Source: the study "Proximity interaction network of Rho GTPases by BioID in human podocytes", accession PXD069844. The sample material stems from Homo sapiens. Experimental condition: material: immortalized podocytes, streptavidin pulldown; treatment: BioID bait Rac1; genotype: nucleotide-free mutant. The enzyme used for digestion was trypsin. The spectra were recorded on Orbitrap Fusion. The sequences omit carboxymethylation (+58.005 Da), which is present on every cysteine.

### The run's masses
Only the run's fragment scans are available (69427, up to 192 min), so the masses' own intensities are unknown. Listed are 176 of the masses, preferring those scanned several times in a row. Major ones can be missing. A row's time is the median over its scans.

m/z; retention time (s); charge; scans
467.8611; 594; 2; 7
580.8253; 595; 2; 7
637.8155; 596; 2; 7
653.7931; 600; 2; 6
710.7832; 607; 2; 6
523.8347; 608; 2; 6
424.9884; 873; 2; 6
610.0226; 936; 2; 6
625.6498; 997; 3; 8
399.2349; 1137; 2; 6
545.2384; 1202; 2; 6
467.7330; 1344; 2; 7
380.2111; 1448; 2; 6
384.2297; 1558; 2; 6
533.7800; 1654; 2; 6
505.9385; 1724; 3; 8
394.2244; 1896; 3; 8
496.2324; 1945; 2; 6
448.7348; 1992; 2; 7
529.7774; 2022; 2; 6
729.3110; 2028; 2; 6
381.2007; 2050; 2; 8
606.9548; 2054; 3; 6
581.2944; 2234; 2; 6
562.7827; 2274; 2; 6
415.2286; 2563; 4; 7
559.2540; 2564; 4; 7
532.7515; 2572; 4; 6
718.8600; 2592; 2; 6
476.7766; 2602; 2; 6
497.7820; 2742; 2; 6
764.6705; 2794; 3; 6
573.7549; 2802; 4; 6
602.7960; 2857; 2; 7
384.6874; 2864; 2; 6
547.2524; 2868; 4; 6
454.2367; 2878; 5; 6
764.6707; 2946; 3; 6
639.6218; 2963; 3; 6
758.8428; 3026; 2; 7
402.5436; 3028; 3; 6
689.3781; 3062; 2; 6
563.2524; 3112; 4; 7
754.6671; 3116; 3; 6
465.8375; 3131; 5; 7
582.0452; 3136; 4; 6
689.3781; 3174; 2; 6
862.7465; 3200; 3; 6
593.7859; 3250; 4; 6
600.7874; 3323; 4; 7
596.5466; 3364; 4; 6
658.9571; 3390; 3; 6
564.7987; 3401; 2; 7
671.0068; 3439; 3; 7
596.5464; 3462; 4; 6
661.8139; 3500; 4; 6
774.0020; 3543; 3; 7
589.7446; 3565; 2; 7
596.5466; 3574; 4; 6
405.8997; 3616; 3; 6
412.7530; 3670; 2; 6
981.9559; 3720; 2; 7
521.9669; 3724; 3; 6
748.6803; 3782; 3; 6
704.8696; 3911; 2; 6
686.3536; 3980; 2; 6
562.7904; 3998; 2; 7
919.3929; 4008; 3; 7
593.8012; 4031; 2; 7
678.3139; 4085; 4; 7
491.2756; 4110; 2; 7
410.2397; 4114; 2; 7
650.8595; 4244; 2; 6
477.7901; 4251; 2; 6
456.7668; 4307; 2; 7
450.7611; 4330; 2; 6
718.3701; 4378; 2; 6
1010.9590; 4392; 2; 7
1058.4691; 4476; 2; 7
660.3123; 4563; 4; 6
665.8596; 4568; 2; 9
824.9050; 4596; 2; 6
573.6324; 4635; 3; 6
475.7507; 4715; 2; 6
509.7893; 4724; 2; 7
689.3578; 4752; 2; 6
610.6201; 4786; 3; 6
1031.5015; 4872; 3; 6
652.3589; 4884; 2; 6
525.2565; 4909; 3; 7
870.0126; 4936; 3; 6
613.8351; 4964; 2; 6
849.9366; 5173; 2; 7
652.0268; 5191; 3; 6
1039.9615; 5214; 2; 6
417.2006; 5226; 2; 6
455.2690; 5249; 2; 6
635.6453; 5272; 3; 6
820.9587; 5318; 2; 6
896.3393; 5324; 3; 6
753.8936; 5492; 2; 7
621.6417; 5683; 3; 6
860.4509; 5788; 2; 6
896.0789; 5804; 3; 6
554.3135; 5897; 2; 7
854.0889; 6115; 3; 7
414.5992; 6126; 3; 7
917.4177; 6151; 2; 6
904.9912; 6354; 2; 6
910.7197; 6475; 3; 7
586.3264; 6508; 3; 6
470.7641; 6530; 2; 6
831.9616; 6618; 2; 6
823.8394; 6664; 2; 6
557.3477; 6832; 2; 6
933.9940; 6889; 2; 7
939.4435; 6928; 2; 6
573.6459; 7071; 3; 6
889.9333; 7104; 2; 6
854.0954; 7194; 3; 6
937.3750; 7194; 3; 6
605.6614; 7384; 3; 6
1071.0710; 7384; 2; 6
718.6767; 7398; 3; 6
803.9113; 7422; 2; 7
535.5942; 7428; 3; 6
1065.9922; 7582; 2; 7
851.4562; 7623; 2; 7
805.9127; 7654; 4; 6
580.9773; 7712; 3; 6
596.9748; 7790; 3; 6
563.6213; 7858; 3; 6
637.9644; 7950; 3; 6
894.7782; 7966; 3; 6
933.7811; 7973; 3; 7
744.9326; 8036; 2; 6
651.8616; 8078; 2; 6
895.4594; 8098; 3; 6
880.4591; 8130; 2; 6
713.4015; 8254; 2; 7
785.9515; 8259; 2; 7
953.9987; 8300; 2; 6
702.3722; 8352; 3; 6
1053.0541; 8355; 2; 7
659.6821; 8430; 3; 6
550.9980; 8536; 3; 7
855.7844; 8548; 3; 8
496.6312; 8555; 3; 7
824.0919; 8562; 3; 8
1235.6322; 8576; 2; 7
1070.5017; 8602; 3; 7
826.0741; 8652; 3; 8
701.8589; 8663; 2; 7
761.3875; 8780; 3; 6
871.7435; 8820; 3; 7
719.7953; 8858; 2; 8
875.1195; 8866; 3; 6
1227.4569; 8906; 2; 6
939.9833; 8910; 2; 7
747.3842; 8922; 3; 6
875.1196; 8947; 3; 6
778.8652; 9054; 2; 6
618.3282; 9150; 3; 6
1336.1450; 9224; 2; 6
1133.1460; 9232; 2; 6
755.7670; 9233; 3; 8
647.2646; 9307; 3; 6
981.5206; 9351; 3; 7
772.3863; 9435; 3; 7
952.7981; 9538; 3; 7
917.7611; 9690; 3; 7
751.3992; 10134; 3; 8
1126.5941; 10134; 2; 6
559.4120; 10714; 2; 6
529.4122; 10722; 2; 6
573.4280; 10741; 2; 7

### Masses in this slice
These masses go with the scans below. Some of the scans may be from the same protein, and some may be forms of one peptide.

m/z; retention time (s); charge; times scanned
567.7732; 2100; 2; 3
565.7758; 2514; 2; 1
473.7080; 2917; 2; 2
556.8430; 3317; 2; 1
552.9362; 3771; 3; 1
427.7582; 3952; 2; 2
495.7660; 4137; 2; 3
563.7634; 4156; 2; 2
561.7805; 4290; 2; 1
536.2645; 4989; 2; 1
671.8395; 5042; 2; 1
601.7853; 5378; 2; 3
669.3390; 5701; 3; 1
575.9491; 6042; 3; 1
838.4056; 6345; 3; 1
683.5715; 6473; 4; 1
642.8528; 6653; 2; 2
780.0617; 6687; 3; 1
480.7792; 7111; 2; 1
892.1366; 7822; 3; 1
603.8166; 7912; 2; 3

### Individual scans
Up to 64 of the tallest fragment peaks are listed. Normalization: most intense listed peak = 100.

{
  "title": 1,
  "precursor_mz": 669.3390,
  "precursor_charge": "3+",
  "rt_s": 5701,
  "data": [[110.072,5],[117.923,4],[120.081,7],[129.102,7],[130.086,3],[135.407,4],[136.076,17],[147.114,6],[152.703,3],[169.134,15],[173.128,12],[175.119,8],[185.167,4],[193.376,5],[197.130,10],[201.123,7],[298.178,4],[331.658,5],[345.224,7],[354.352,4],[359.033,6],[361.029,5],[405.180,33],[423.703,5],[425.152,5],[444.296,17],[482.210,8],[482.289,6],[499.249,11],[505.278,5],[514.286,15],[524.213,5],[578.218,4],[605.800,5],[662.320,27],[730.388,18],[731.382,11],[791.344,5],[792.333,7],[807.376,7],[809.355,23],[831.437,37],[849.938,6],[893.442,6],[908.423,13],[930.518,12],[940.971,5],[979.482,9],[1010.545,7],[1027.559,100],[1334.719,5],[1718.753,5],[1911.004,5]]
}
Peak annotations: 175.119: y1, 345.224: y3, 444.296: y4, 730.388: y7, 831.437: y8, 930.518: y9, 1027.559: y10, 514.286: y10^2+, 499.249: b5, 662.320: b6, 809.355: b7, 908.423: b8, 1010.545: y10-NH3, 505.278: y10-H2O^2+, 791.344: b7-H2O, 792.333: b7-NH3, 169.134: internal-PV-CO, 173.128: internal-SI-CO, 197.130: internal-PV, 201.123: internal-SI, 298.178: internal-PVT, 425.152: internal-NYM(ox), 136.076: immonium Y
Peptide: PSSINYM(ox)VAPVTGNDVGIR [0.99]
From: Syntenin-1 (SDCBP, O00560)

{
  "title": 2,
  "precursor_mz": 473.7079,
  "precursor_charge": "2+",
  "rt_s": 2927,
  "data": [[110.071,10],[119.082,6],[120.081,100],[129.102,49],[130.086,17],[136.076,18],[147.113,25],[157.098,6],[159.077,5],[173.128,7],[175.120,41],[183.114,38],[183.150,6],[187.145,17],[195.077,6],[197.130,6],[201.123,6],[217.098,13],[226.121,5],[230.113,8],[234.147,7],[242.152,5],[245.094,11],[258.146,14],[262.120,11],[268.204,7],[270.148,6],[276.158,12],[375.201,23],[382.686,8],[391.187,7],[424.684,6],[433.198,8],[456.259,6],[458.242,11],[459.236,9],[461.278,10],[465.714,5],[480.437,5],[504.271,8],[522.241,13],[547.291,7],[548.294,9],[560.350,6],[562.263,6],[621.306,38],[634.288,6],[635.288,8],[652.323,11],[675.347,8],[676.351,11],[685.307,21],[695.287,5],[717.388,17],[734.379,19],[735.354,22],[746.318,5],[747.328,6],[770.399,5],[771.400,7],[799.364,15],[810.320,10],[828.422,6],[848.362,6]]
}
Peak annotations: 175.120: y1, 375.201: y3, 522.241: y4, 685.307: y5, 262.120: b2, 458.242: y4-CH4SO, 621.306: y5-CH4SO, 245.094: b2-NH3, 120.081: immonium F, 136.076: immonium Y
Peptide: FNYM(ox)AER [0.95]
From: SH2/SH3 adapter protein NCK1 (NCK1, P16333)

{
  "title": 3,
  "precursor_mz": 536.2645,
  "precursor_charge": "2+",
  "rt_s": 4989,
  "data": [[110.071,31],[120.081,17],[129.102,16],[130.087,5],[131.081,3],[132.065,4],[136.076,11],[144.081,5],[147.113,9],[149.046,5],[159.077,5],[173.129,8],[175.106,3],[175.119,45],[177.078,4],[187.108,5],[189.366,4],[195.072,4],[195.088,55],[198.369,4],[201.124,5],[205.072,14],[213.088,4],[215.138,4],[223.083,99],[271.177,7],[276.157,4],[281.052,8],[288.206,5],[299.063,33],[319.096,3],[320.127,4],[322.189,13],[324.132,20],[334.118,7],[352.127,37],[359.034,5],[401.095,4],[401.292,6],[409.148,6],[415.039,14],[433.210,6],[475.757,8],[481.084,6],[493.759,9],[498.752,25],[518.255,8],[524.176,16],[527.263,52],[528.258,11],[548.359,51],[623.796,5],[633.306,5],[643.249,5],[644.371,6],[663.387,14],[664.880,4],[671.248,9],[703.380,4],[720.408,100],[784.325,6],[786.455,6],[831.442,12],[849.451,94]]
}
Peak annotations: 175.119: y1, 288.206: y2, 401.292: y3, 548.359: y4, 663.387: y5, 720.408: y6, 849.451: y7, 493.759: y8^2+, 223.083: b2, 352.127: b3, 409.148: b4, 524.176: b5, 671.248: b6, 784.325: b7, 271.177: y2-NH3, 703.380: y6-NH3, 831.442: y7-H2O, 205.072: b2-H2O, 334.118: b3-H2O, 195.088: a2, 324.132: a3, 643.249: a6, 527.263: prec-H2O^2+, 320.127: internal-GDF, 433.210: internal-GDFL, 110.071: immonium H, 120.081: immonium F
Peptide: (fo)-GHEGDFLIR [0.90]
From: SH2/SH3 adapter protein NCK1 (NCK1, P16333)

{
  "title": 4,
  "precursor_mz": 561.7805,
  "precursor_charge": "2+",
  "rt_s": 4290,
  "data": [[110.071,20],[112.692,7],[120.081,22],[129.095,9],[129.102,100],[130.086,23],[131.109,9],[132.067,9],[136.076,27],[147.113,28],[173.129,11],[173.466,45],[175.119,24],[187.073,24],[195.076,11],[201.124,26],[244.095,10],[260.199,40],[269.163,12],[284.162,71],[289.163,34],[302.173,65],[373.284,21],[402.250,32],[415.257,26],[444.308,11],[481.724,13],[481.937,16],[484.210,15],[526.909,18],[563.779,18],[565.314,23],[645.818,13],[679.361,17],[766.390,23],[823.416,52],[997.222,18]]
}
Peak annotations: 175.119: y1, 289.163: y3, 402.250: y4, 565.314: y5, 679.361: y6, 766.390: y7, 823.416: y8, 187.073: b2, 136.076: immonium Y
Peptide: EGLGSNYLGGR [0.99]
From: FAD-dependent oxidoreductase domain-containing protein 1 (FOXRED1, Q96CU9)

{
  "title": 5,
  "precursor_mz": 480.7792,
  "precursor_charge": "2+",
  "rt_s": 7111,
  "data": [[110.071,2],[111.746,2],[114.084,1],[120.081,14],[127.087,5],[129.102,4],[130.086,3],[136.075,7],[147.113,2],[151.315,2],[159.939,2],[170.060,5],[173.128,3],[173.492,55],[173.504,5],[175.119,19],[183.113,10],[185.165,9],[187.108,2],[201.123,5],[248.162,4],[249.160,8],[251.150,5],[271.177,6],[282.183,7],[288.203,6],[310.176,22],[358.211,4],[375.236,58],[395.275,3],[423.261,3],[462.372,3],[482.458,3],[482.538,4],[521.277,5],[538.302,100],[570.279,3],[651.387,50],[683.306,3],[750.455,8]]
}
Peak annotations: 175.119: y1, 288.203: y2, 375.236: y3, 538.302: y4, 651.387: y5, 750.455: y6, 310.176: b3, 423.261: b4, 271.177: y2-NH3, 358.211: y3-NH3, 521.277: y4-NH3, 183.113: a2, 282.183: a3, 173.128: internal-SI-CO, 201.123: internal-SI, 136.075: immonium Y
Peptide: (pyro)-QVVLYSIR [0.99]
From: Protein FAM91A1 (FAM91A1, Q658Y4)

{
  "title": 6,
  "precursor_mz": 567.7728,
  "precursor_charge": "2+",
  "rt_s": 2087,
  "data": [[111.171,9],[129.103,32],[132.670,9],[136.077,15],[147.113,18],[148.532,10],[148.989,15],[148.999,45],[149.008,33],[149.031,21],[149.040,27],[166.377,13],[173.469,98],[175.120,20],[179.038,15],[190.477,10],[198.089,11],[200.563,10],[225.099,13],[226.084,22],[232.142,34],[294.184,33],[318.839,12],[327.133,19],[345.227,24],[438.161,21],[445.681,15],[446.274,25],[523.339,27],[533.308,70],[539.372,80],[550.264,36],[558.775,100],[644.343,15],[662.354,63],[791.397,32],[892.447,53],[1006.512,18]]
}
Peak annotations: 175.120: y1, 232.142: y2, 345.227: y3, 446.274: y4, 533.308: y5, 662.354: y6, 791.397: y7, 892.447: y8, 644.343: y6-H2O, 225.099: b2-H2O, 226.084: b2-NH3, 327.133: b3-NH3, 558.775: prec-H2O^2+
Peptide: QNTEESTIGR [0.99]
From: Zinc transporter ZIP10 (SLC39A10, Q9ULF5)

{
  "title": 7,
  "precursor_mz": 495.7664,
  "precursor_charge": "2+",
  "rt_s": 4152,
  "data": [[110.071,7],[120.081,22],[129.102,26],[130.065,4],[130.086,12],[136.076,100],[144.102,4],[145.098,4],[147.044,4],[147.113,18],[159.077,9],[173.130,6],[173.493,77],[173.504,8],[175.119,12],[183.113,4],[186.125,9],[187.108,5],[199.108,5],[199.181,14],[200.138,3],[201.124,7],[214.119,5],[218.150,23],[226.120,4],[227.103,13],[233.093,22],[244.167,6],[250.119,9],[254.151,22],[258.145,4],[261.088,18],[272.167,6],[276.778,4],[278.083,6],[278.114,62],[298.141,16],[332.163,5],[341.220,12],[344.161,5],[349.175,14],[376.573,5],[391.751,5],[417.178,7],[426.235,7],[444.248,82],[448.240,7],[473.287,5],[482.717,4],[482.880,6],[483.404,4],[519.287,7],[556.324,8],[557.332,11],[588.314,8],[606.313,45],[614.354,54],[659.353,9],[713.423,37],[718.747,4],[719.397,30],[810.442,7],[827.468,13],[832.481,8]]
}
Peak annotations: 147.113: y1, 218.150: y2, 444.248: y4, 557.332: y5, 614.354: y6, 713.423: y7, 827.468: y8, 278.114: b2, 129.102: y1-H2O, 130.086: y1-NH3, 200.138: y2-H2O, 201.124: y2-NH3, 426.235: y4-H2O, 810.442: y8-NH3, 261.088: b2-NH3, 417.178: b4-NH3, 250.119: a2, 186.125: internal-NV-CO, 199.108: internal-PE-CO, 214.119: internal-NV, 227.103: internal-PE, 298.141: internal-PEA, 136.076: immonium Y
Peptide: YNVGLPEAK [0.99]
From: Integrin alpha-2 (ITGA2, P17301)

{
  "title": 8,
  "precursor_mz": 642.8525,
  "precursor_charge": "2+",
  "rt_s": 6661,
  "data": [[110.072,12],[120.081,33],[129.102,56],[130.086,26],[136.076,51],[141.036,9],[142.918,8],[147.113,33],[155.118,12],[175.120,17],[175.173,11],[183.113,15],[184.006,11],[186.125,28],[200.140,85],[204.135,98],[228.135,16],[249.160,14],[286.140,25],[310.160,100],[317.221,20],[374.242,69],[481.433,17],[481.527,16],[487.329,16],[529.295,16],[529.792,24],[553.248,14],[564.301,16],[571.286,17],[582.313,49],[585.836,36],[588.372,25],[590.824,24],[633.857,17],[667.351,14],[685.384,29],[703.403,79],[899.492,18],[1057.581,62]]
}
Peak annotations: 147.113: y1, 204.135: y2, 317.221: y3, 374.242: y4, 487.329: y5, 588.372: y6, 703.403: y7, 1057.581: y8, 529.295: y8^2+, 585.836: y9^2+, 228.135: b2, 582.313: b3, 129.102: y1-H2O, 130.086: y1-NH3, 186.125: y2-H2O, 685.384: y7-H2O, 564.301: b3-H2O, 200.140: a2, 633.857: prec-H2O^2+
Peptide: NLK(bio)DTLGIGK [0.65]; alternatively NLK(bio)DTLGLGK [0.25]
Leucine and isoleucine cannot be told apart here.
From: SH2/SH3 adapter protein NCK1 (NCK1, P16333) (or a close relative)

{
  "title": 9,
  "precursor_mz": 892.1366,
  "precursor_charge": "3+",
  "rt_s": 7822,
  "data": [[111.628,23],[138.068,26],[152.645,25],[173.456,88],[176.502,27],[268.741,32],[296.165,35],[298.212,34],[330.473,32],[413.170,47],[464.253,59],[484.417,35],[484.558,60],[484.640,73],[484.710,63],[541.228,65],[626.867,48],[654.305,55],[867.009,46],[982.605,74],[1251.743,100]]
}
Peak annotations: 982.605: y10, 1251.743: y13, 867.009: y18^2+, 413.170: b4, 541.228: b5, 654.305: b6, 296.165: internal-PPT
Peptide: (pyro)-QETAQISSNPPTSVPTAPALSSVIAPK [0.60]
From: TOM1-like protein 1 (TOM1L1, O75674), if the peptide is right

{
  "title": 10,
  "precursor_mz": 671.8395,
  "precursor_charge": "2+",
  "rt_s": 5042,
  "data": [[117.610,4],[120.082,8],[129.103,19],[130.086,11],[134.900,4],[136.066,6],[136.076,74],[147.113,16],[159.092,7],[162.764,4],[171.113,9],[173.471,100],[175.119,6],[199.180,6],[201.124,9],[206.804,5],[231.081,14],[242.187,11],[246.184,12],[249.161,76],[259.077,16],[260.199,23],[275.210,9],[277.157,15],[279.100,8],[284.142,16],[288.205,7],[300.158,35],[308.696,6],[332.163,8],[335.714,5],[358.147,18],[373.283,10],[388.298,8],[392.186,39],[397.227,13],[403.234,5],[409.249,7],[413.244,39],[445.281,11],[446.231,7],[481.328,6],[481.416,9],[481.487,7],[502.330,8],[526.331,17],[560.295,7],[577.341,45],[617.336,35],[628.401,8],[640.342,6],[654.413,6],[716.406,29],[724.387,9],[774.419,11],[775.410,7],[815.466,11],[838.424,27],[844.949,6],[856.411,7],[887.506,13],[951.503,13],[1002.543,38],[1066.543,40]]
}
Peak annotations: 147.113: y1, 246.184: y2, 409.249: y3, 577.341: y5, 724.387: y6, 838.424: y7, 951.503: y8, 1066.543: y9, 277.157: b2, 392.186: b3, 129.103: y1-H2O, 130.086: y1-NH3, 774.419: y7-CH4SO, 887.506: y8-CH4SO, 1002.543: y9-CH4SO, 249.161: a2, 332.163: internal-PAY, 136.076: immonium Y
Peptide: LYDLNM(ox)PAYVK [0.99]
From: SH2/SH3 adapter protein NCK1 (NCK1, P16333)

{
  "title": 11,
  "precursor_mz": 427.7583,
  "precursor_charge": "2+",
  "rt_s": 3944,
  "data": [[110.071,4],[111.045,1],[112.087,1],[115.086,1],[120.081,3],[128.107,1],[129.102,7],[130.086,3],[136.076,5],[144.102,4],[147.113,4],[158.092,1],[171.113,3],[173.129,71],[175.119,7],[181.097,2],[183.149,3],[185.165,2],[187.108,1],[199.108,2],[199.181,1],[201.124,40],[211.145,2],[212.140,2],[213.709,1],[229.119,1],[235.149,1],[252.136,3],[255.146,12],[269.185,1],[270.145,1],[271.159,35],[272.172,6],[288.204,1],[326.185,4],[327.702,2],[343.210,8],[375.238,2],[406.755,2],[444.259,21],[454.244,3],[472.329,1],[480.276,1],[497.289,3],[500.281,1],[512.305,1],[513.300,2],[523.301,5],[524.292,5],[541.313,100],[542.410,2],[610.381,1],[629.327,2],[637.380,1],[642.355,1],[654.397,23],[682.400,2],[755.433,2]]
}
Peak annotations: 175.119: y1, 272.172: y2, 343.210: y3, 444.259: y4, 541.313: y5, 271.159: y5^2+, 654.397: y6, 327.702: y6^2+, 201.124: b2, 512.305: b5, 158.092: y1-NH3, 255.146: y2-NH3, 326.185: y3-NH3, 523.301: y5-H2O, 375.238: y7-H2O^2+, 173.129: a2, 171.113: internal-PT-CO, 181.097: internal-PT-H2O, 183.149: internal-LP-CO, 199.108: internal-PT, 211.145: internal-LP, 252.136: internal-PTA-H2O, 270.145: internal-PTA, 112.087: immonium R-NH3
Peptide: SILPTAPR [0.99]
From: Eukaryotic translation initiation factor 4B (EIF4B, P23588)

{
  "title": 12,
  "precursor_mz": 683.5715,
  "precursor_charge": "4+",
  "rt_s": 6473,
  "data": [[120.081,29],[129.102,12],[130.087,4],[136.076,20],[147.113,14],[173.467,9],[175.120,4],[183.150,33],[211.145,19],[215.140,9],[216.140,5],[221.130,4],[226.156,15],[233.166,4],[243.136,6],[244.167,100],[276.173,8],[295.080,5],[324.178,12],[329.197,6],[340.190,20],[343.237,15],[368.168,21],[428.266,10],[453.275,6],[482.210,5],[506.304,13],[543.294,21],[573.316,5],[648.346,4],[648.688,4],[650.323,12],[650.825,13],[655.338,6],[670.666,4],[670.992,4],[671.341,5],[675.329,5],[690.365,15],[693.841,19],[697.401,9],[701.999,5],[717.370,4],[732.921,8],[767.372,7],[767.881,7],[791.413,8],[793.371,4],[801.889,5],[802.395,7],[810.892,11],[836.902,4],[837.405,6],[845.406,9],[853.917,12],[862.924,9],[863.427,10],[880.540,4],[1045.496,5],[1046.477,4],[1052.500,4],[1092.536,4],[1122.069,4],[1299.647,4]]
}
Peak annotations: -
Peptide: unassigned

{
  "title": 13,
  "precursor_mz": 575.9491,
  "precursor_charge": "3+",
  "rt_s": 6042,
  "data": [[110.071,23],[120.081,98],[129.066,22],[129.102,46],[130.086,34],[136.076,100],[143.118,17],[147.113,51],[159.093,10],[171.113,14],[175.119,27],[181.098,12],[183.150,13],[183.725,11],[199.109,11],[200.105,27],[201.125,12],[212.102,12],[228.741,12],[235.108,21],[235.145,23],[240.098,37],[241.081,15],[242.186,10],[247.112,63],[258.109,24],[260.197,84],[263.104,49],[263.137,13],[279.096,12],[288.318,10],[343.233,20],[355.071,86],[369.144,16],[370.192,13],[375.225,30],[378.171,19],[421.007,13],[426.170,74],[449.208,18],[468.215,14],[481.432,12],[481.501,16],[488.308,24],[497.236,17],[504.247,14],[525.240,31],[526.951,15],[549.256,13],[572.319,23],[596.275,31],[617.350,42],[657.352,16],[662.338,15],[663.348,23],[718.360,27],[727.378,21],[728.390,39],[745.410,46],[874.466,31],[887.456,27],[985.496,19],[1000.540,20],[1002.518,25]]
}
Peak annotations: 147.113: y1, 260.197: y2, 375.225: y3, 488.308: y4, 617.350: y5, 745.410: y6, 874.466: y7, 1002.518: y8, 263.104: b2, 426.170: b3, 525.240: b4, 596.275: b5, 129.102: y1-H2O, 130.086: y1-NH3, 242.186: y2-H2O, 728.390: y6-NH3, 985.496: y8-NH3, 235.108: a2, 143.118: internal-VA-CO, 171.113: internal-VA, 200.105: internal-AQ, 240.098: internal-QE-H2O, 258.109: internal-QE, 378.171: internal-DYV, 449.208: internal-DYVA, 120.081: immonium F, 136.076: immonium Y
Peptide: FDYVAQQEQELDIK [0.99]
From: SH2/SH3 adapter protein NCK1 (NCK1, P16333)

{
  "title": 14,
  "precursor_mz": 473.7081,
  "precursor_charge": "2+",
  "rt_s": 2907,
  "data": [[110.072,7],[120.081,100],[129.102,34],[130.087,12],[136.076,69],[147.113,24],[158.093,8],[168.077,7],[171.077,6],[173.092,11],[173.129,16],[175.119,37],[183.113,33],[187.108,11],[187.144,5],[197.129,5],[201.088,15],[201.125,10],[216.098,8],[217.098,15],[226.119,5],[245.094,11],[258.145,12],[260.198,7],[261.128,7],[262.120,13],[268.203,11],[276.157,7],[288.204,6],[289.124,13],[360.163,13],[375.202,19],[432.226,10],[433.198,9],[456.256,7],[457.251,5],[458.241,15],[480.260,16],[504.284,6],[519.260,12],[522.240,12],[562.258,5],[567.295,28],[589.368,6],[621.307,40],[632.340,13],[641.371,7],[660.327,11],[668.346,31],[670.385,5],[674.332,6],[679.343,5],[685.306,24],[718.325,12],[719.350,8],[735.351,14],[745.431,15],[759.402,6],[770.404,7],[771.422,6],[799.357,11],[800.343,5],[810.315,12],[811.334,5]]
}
Same precursor as scan 2 and at about the same time. The peaks in common include that scan's b2, y1, y3, y4 and y5.
Peak annotations: 175.119: y1, 375.202: y3, 522.240: y4, 685.306: y5, 799.357: y6, 262.120: b2, 158.093: y1-NH3, 458.241: y4-CH4SO, 621.307: y5-CH4SO, 735.351: y6-CH4SO, 245.094: b2-NH3, 120.081: immonium F, 136.076: immonium Y
Peptide: FNYM(ox)AER [0.98]
From: SH2/SH3 adapter protein NCK1 (NCK1, P16333)

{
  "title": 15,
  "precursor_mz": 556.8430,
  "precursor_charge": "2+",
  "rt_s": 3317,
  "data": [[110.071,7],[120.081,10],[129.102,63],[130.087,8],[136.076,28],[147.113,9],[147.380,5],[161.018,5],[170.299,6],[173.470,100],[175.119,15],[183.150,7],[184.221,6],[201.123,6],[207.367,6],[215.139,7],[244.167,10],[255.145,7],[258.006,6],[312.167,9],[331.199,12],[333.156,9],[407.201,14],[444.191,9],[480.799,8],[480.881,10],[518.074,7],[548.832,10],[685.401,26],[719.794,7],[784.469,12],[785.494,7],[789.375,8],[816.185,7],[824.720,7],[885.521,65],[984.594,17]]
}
Peak annotations: 175.119: y1, 685.401: y6, 784.469: y7, 885.521: y8, 984.594: y9, 255.145: y2-NH3
Peptide: KVTVNVLSPR [0.99]
From: Intercellular adhesion molecule 1 (ICAM1, P05362)

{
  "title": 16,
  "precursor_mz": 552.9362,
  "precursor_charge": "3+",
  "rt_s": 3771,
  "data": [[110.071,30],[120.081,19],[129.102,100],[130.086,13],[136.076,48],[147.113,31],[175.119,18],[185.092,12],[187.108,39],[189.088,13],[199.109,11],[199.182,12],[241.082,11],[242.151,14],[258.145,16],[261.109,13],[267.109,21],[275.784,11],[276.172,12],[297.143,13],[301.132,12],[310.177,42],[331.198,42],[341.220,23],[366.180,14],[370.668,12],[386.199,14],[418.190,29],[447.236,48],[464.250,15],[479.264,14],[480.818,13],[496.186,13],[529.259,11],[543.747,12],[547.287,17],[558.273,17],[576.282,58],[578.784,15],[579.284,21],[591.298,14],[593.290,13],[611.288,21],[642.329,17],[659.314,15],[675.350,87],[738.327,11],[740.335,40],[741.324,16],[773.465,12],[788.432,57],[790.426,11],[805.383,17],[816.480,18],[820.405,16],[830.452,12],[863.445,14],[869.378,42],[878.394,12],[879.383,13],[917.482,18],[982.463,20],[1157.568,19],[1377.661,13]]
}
Peak annotations: 147.113: y1, 310.177: y2, 447.236: y3, 576.282: y4, 675.350: y5, 788.432: y6, 917.482: y7, 276.172: b2, 464.250: b4, 611.288: b5, 740.335: b6, 370.668: b6^2+, 869.378: b7, 982.463: b8, 129.102: y1-H2O, 130.086: y1-NH3, 558.273: y4-H2O, 547.287: b5-CH4SO, 297.143: b5-H2O^2+, 189.088: internal-ST, 267.109: internal-EH, 301.132: internal-HY, 366.180: internal-VEH, 479.264: internal-LVEH, 110.071: immonium H, 120.081: immonium F, 136.076: immonium Y
Peptide: KFSTM(ox)EELVEHYK [0.99]
From: SH2/SH3 adapter protein NCK1 (NCK1, P16333)

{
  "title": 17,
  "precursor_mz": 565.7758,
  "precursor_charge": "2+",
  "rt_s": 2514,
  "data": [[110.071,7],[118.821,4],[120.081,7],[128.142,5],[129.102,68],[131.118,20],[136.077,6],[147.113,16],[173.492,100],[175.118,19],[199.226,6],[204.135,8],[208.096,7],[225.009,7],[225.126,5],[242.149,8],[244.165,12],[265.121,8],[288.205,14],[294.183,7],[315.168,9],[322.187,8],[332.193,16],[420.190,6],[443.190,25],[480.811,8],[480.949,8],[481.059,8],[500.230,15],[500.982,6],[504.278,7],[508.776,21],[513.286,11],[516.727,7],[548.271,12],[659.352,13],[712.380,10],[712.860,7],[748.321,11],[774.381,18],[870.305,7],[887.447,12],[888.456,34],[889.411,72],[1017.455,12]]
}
Peak annotations: 175.118: y1, 288.205: y2, 659.352: y5, 774.381: y6, 889.411: y7, 1017.455: y8, 242.149: b2, 500.230: y8-H2O^2+, 225.126: b2-NH3
Peptide: LQDDNQELR [0.99]
From: Coiled-coil domain-containing protein 85C (CCDC85C, A6NKD9)

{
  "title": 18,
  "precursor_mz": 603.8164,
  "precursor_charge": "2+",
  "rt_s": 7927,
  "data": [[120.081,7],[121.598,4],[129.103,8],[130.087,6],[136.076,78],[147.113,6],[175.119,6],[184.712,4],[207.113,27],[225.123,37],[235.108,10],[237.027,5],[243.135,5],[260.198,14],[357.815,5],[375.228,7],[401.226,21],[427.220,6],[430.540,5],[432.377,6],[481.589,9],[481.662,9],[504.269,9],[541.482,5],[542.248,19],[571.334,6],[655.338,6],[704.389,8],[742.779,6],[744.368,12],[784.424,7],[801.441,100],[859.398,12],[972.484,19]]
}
Peak annotations: 147.113: y1, 260.198: y2, 375.228: y3, 504.269: y4, 704.389: y6, 801.441: y7, 401.226: y7^2+, 243.135: b2, 129.103: y1-H2O, 130.087: y1-NH3, 784.424: y7-NH3, 225.123: b2-H2O, 427.220: internal-PSLE, 542.248: internal-PSLED, 655.338: internal-PSLEDL, 136.076: immonium Y
Peptide: (ac)-SLYPSLEDLK [0.99]
From: Syntenin-1 (SDCBP, O00560) (or a close relative)

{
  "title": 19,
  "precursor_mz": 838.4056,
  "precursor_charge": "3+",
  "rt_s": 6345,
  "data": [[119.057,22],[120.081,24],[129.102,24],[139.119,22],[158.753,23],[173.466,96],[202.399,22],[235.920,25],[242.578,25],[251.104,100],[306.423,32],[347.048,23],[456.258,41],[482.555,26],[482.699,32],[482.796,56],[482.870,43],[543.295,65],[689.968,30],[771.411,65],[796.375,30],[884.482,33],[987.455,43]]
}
Peak annotations: 456.258: y4, 543.295: y5, 771.411: y7, 884.482: y8
Peptide: EATNTTSEPSAPSQDLLDLSPSPR [0.60]
From: TOM1-like protein 1 (TOM1L1, O75674), if the peptide is right

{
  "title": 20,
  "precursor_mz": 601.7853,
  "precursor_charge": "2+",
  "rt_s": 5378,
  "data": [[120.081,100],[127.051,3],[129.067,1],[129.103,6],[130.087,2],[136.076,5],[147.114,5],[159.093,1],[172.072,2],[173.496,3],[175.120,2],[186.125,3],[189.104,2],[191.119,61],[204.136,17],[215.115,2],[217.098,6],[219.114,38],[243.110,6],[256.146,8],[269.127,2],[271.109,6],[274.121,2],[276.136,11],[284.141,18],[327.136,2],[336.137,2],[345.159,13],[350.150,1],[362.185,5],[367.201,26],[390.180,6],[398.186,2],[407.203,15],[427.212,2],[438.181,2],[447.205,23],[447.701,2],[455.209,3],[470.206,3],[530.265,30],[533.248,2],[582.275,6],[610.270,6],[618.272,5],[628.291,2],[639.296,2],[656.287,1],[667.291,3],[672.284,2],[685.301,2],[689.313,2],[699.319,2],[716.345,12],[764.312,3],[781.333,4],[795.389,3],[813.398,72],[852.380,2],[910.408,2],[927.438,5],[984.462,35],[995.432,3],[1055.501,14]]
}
Peak annotations: 147.114: y1, 204.136: y2, 367.201: y3, 530.265: y4, 716.345: y5, 813.398: y6, 407.203: y6^2+, 927.438: y7, 984.462: y8, 1055.501: y9, 219.114: b2, 276.136: b3, 390.180: b4, 129.103: y1-H2O, 130.087: y1-NH3, 186.125: y2-H2O, 699.319: y5-NH3, 910.408: y7-NH3, 470.206: b5-NH3, 656.287: b6-NH3, 191.119: a2, 362.185: a4, 129.067: internal-AG, 172.072: internal-GN, 243.110: internal-AGN, 256.146: internal-PW-CO, 269.127: internal-GNP, 284.141: internal-PW, 327.136: internal-YY, 350.150: internal-WY, 398.186: internal-NPW, 447.205: internal-PWY, 455.209: internal-GNPW, 610.270: internal-PWYY, 667.291: internal-PWYYG, 120.081: immonium F, 136.076: immonium Y, 159.093: immonium W
Peptide: FAGNPWYYGK [0.99]
From: SH2/SH3 adapter protein NCK1 (NCK1, P16333)

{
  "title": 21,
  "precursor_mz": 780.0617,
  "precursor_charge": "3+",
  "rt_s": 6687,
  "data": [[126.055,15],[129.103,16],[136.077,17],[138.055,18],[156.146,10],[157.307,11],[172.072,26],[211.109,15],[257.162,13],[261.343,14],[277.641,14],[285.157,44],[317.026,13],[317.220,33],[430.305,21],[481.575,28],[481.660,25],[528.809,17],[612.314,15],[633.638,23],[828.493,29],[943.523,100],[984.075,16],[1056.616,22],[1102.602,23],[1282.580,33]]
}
Peak annotations: 317.220: y3, 430.305: y4, 828.493: y8, 943.523: y9, 1056.616: y10, 528.809: y10^2+, 172.072: b2, 285.157: b3, 1282.580: b11, 129.103: y1-H2O, 257.162: a3
Peptide: NGLLTEHNICEIN(deam)GQNVIGLK [0.90]
From: Syntenin-1 (SDCBP, O00560)

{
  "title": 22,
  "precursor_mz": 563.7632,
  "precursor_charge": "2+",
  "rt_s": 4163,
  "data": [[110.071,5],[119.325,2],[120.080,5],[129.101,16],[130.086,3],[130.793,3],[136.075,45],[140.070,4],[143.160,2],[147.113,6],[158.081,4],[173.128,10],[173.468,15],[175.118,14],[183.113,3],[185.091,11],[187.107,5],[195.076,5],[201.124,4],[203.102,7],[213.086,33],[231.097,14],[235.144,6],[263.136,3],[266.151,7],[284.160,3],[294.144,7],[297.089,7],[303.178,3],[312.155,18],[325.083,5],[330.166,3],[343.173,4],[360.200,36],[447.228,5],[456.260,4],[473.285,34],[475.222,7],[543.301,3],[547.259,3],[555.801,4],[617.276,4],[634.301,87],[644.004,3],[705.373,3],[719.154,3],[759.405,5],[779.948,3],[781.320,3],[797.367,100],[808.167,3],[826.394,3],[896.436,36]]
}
Peak annotations: 175.118: y1, 303.178: y2, 360.200: y3, 473.285: y4, 634.301: y5, 797.367: y6, 896.436: y7, 231.097: b2, 330.166: b3, 343.173: y3-NH3, 456.260: y4-NH3, 617.276: y5-NH3, 213.086: b2-H2O, 312.155: b3-H2O, 475.222: b4-H2O, 203.102: a2, 173.128: internal-TV-CO, 183.113: internal-TV-H2O, 201.124: internal-TV, 297.089: internal-YC-CO, 325.083: internal-YC, 136.075: immonium Y
Peptide: ETVYCIGQR [0.99]
From: SH2/SH3 adapter protein NCK1 (NCK1, P16333)

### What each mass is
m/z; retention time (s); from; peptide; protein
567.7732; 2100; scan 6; QNTEESTIGR; SLC39A10
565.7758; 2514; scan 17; LQDDNQELR; CCDC85C
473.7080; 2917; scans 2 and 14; FNYM(ox)AER; NCK1
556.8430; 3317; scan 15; KVTVNVLSPR; ICAM1
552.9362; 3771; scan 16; KFSTM(ox)EELVEHYK; NCK1
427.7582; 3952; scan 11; SILPTAPR; EIF4B
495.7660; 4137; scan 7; YNVGLPEAK; ITGA2
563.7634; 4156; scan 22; ETVYCIGQR; NCK1
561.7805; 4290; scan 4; EGLGSNYLGGR; FOXRED1
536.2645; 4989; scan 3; (fo)-GHEGDFLIR; NCK1
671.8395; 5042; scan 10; LYDLNM(ox)PAYVK; NCK1
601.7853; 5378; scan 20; FAGNPWYYGK; NCK1
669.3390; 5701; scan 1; PSSINYM(ox)VAPVTGNDVGIR; SDCBP
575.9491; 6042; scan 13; FDYVAQQEQELDIK; NCK1
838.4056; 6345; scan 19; EATNTTSEPSAPSQDLLDLSPSPR (uncertain); TOM1L1, if the peptide is right
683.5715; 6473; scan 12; no label; -
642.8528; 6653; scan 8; NLK(bio)DTLGIGK (I or L uncertain); NCK1 (or a close relative)
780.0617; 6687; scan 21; NGLLTEHNICEIN(deam)GQNVIGLK; SDCBP
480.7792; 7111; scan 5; (pyro)-QVVLYSIR; FAM91A1
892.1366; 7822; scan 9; (pyro)-QETAQISSNPPTSVPTAPALSSVIAPK (uncertain); TOM1L1, if the peptide is right
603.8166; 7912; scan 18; (ac)-SLYPSLEDLK; SDCBP (or a close relative)

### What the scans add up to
- Scans 1, 18 and 21: 3 peptides of Syntenin-1 (SDCBP, O00560). These scans cover residues 2-11, 86-104 and 230-250 of its 298 residues. 1 of the peptides could also come from a close relative.
- Scans 2, 3, 8, 10, 13, 14, 16, 20 and 22: 8 peptides of SH2/SH3 adapter protein NCK1 (NCK1, P16333). These scans cover residues 11-24, 70-79, 104-121, 277-286, 300-308 and 336-357 of its 377 residues. 1 of the peptides could also come from a close relative.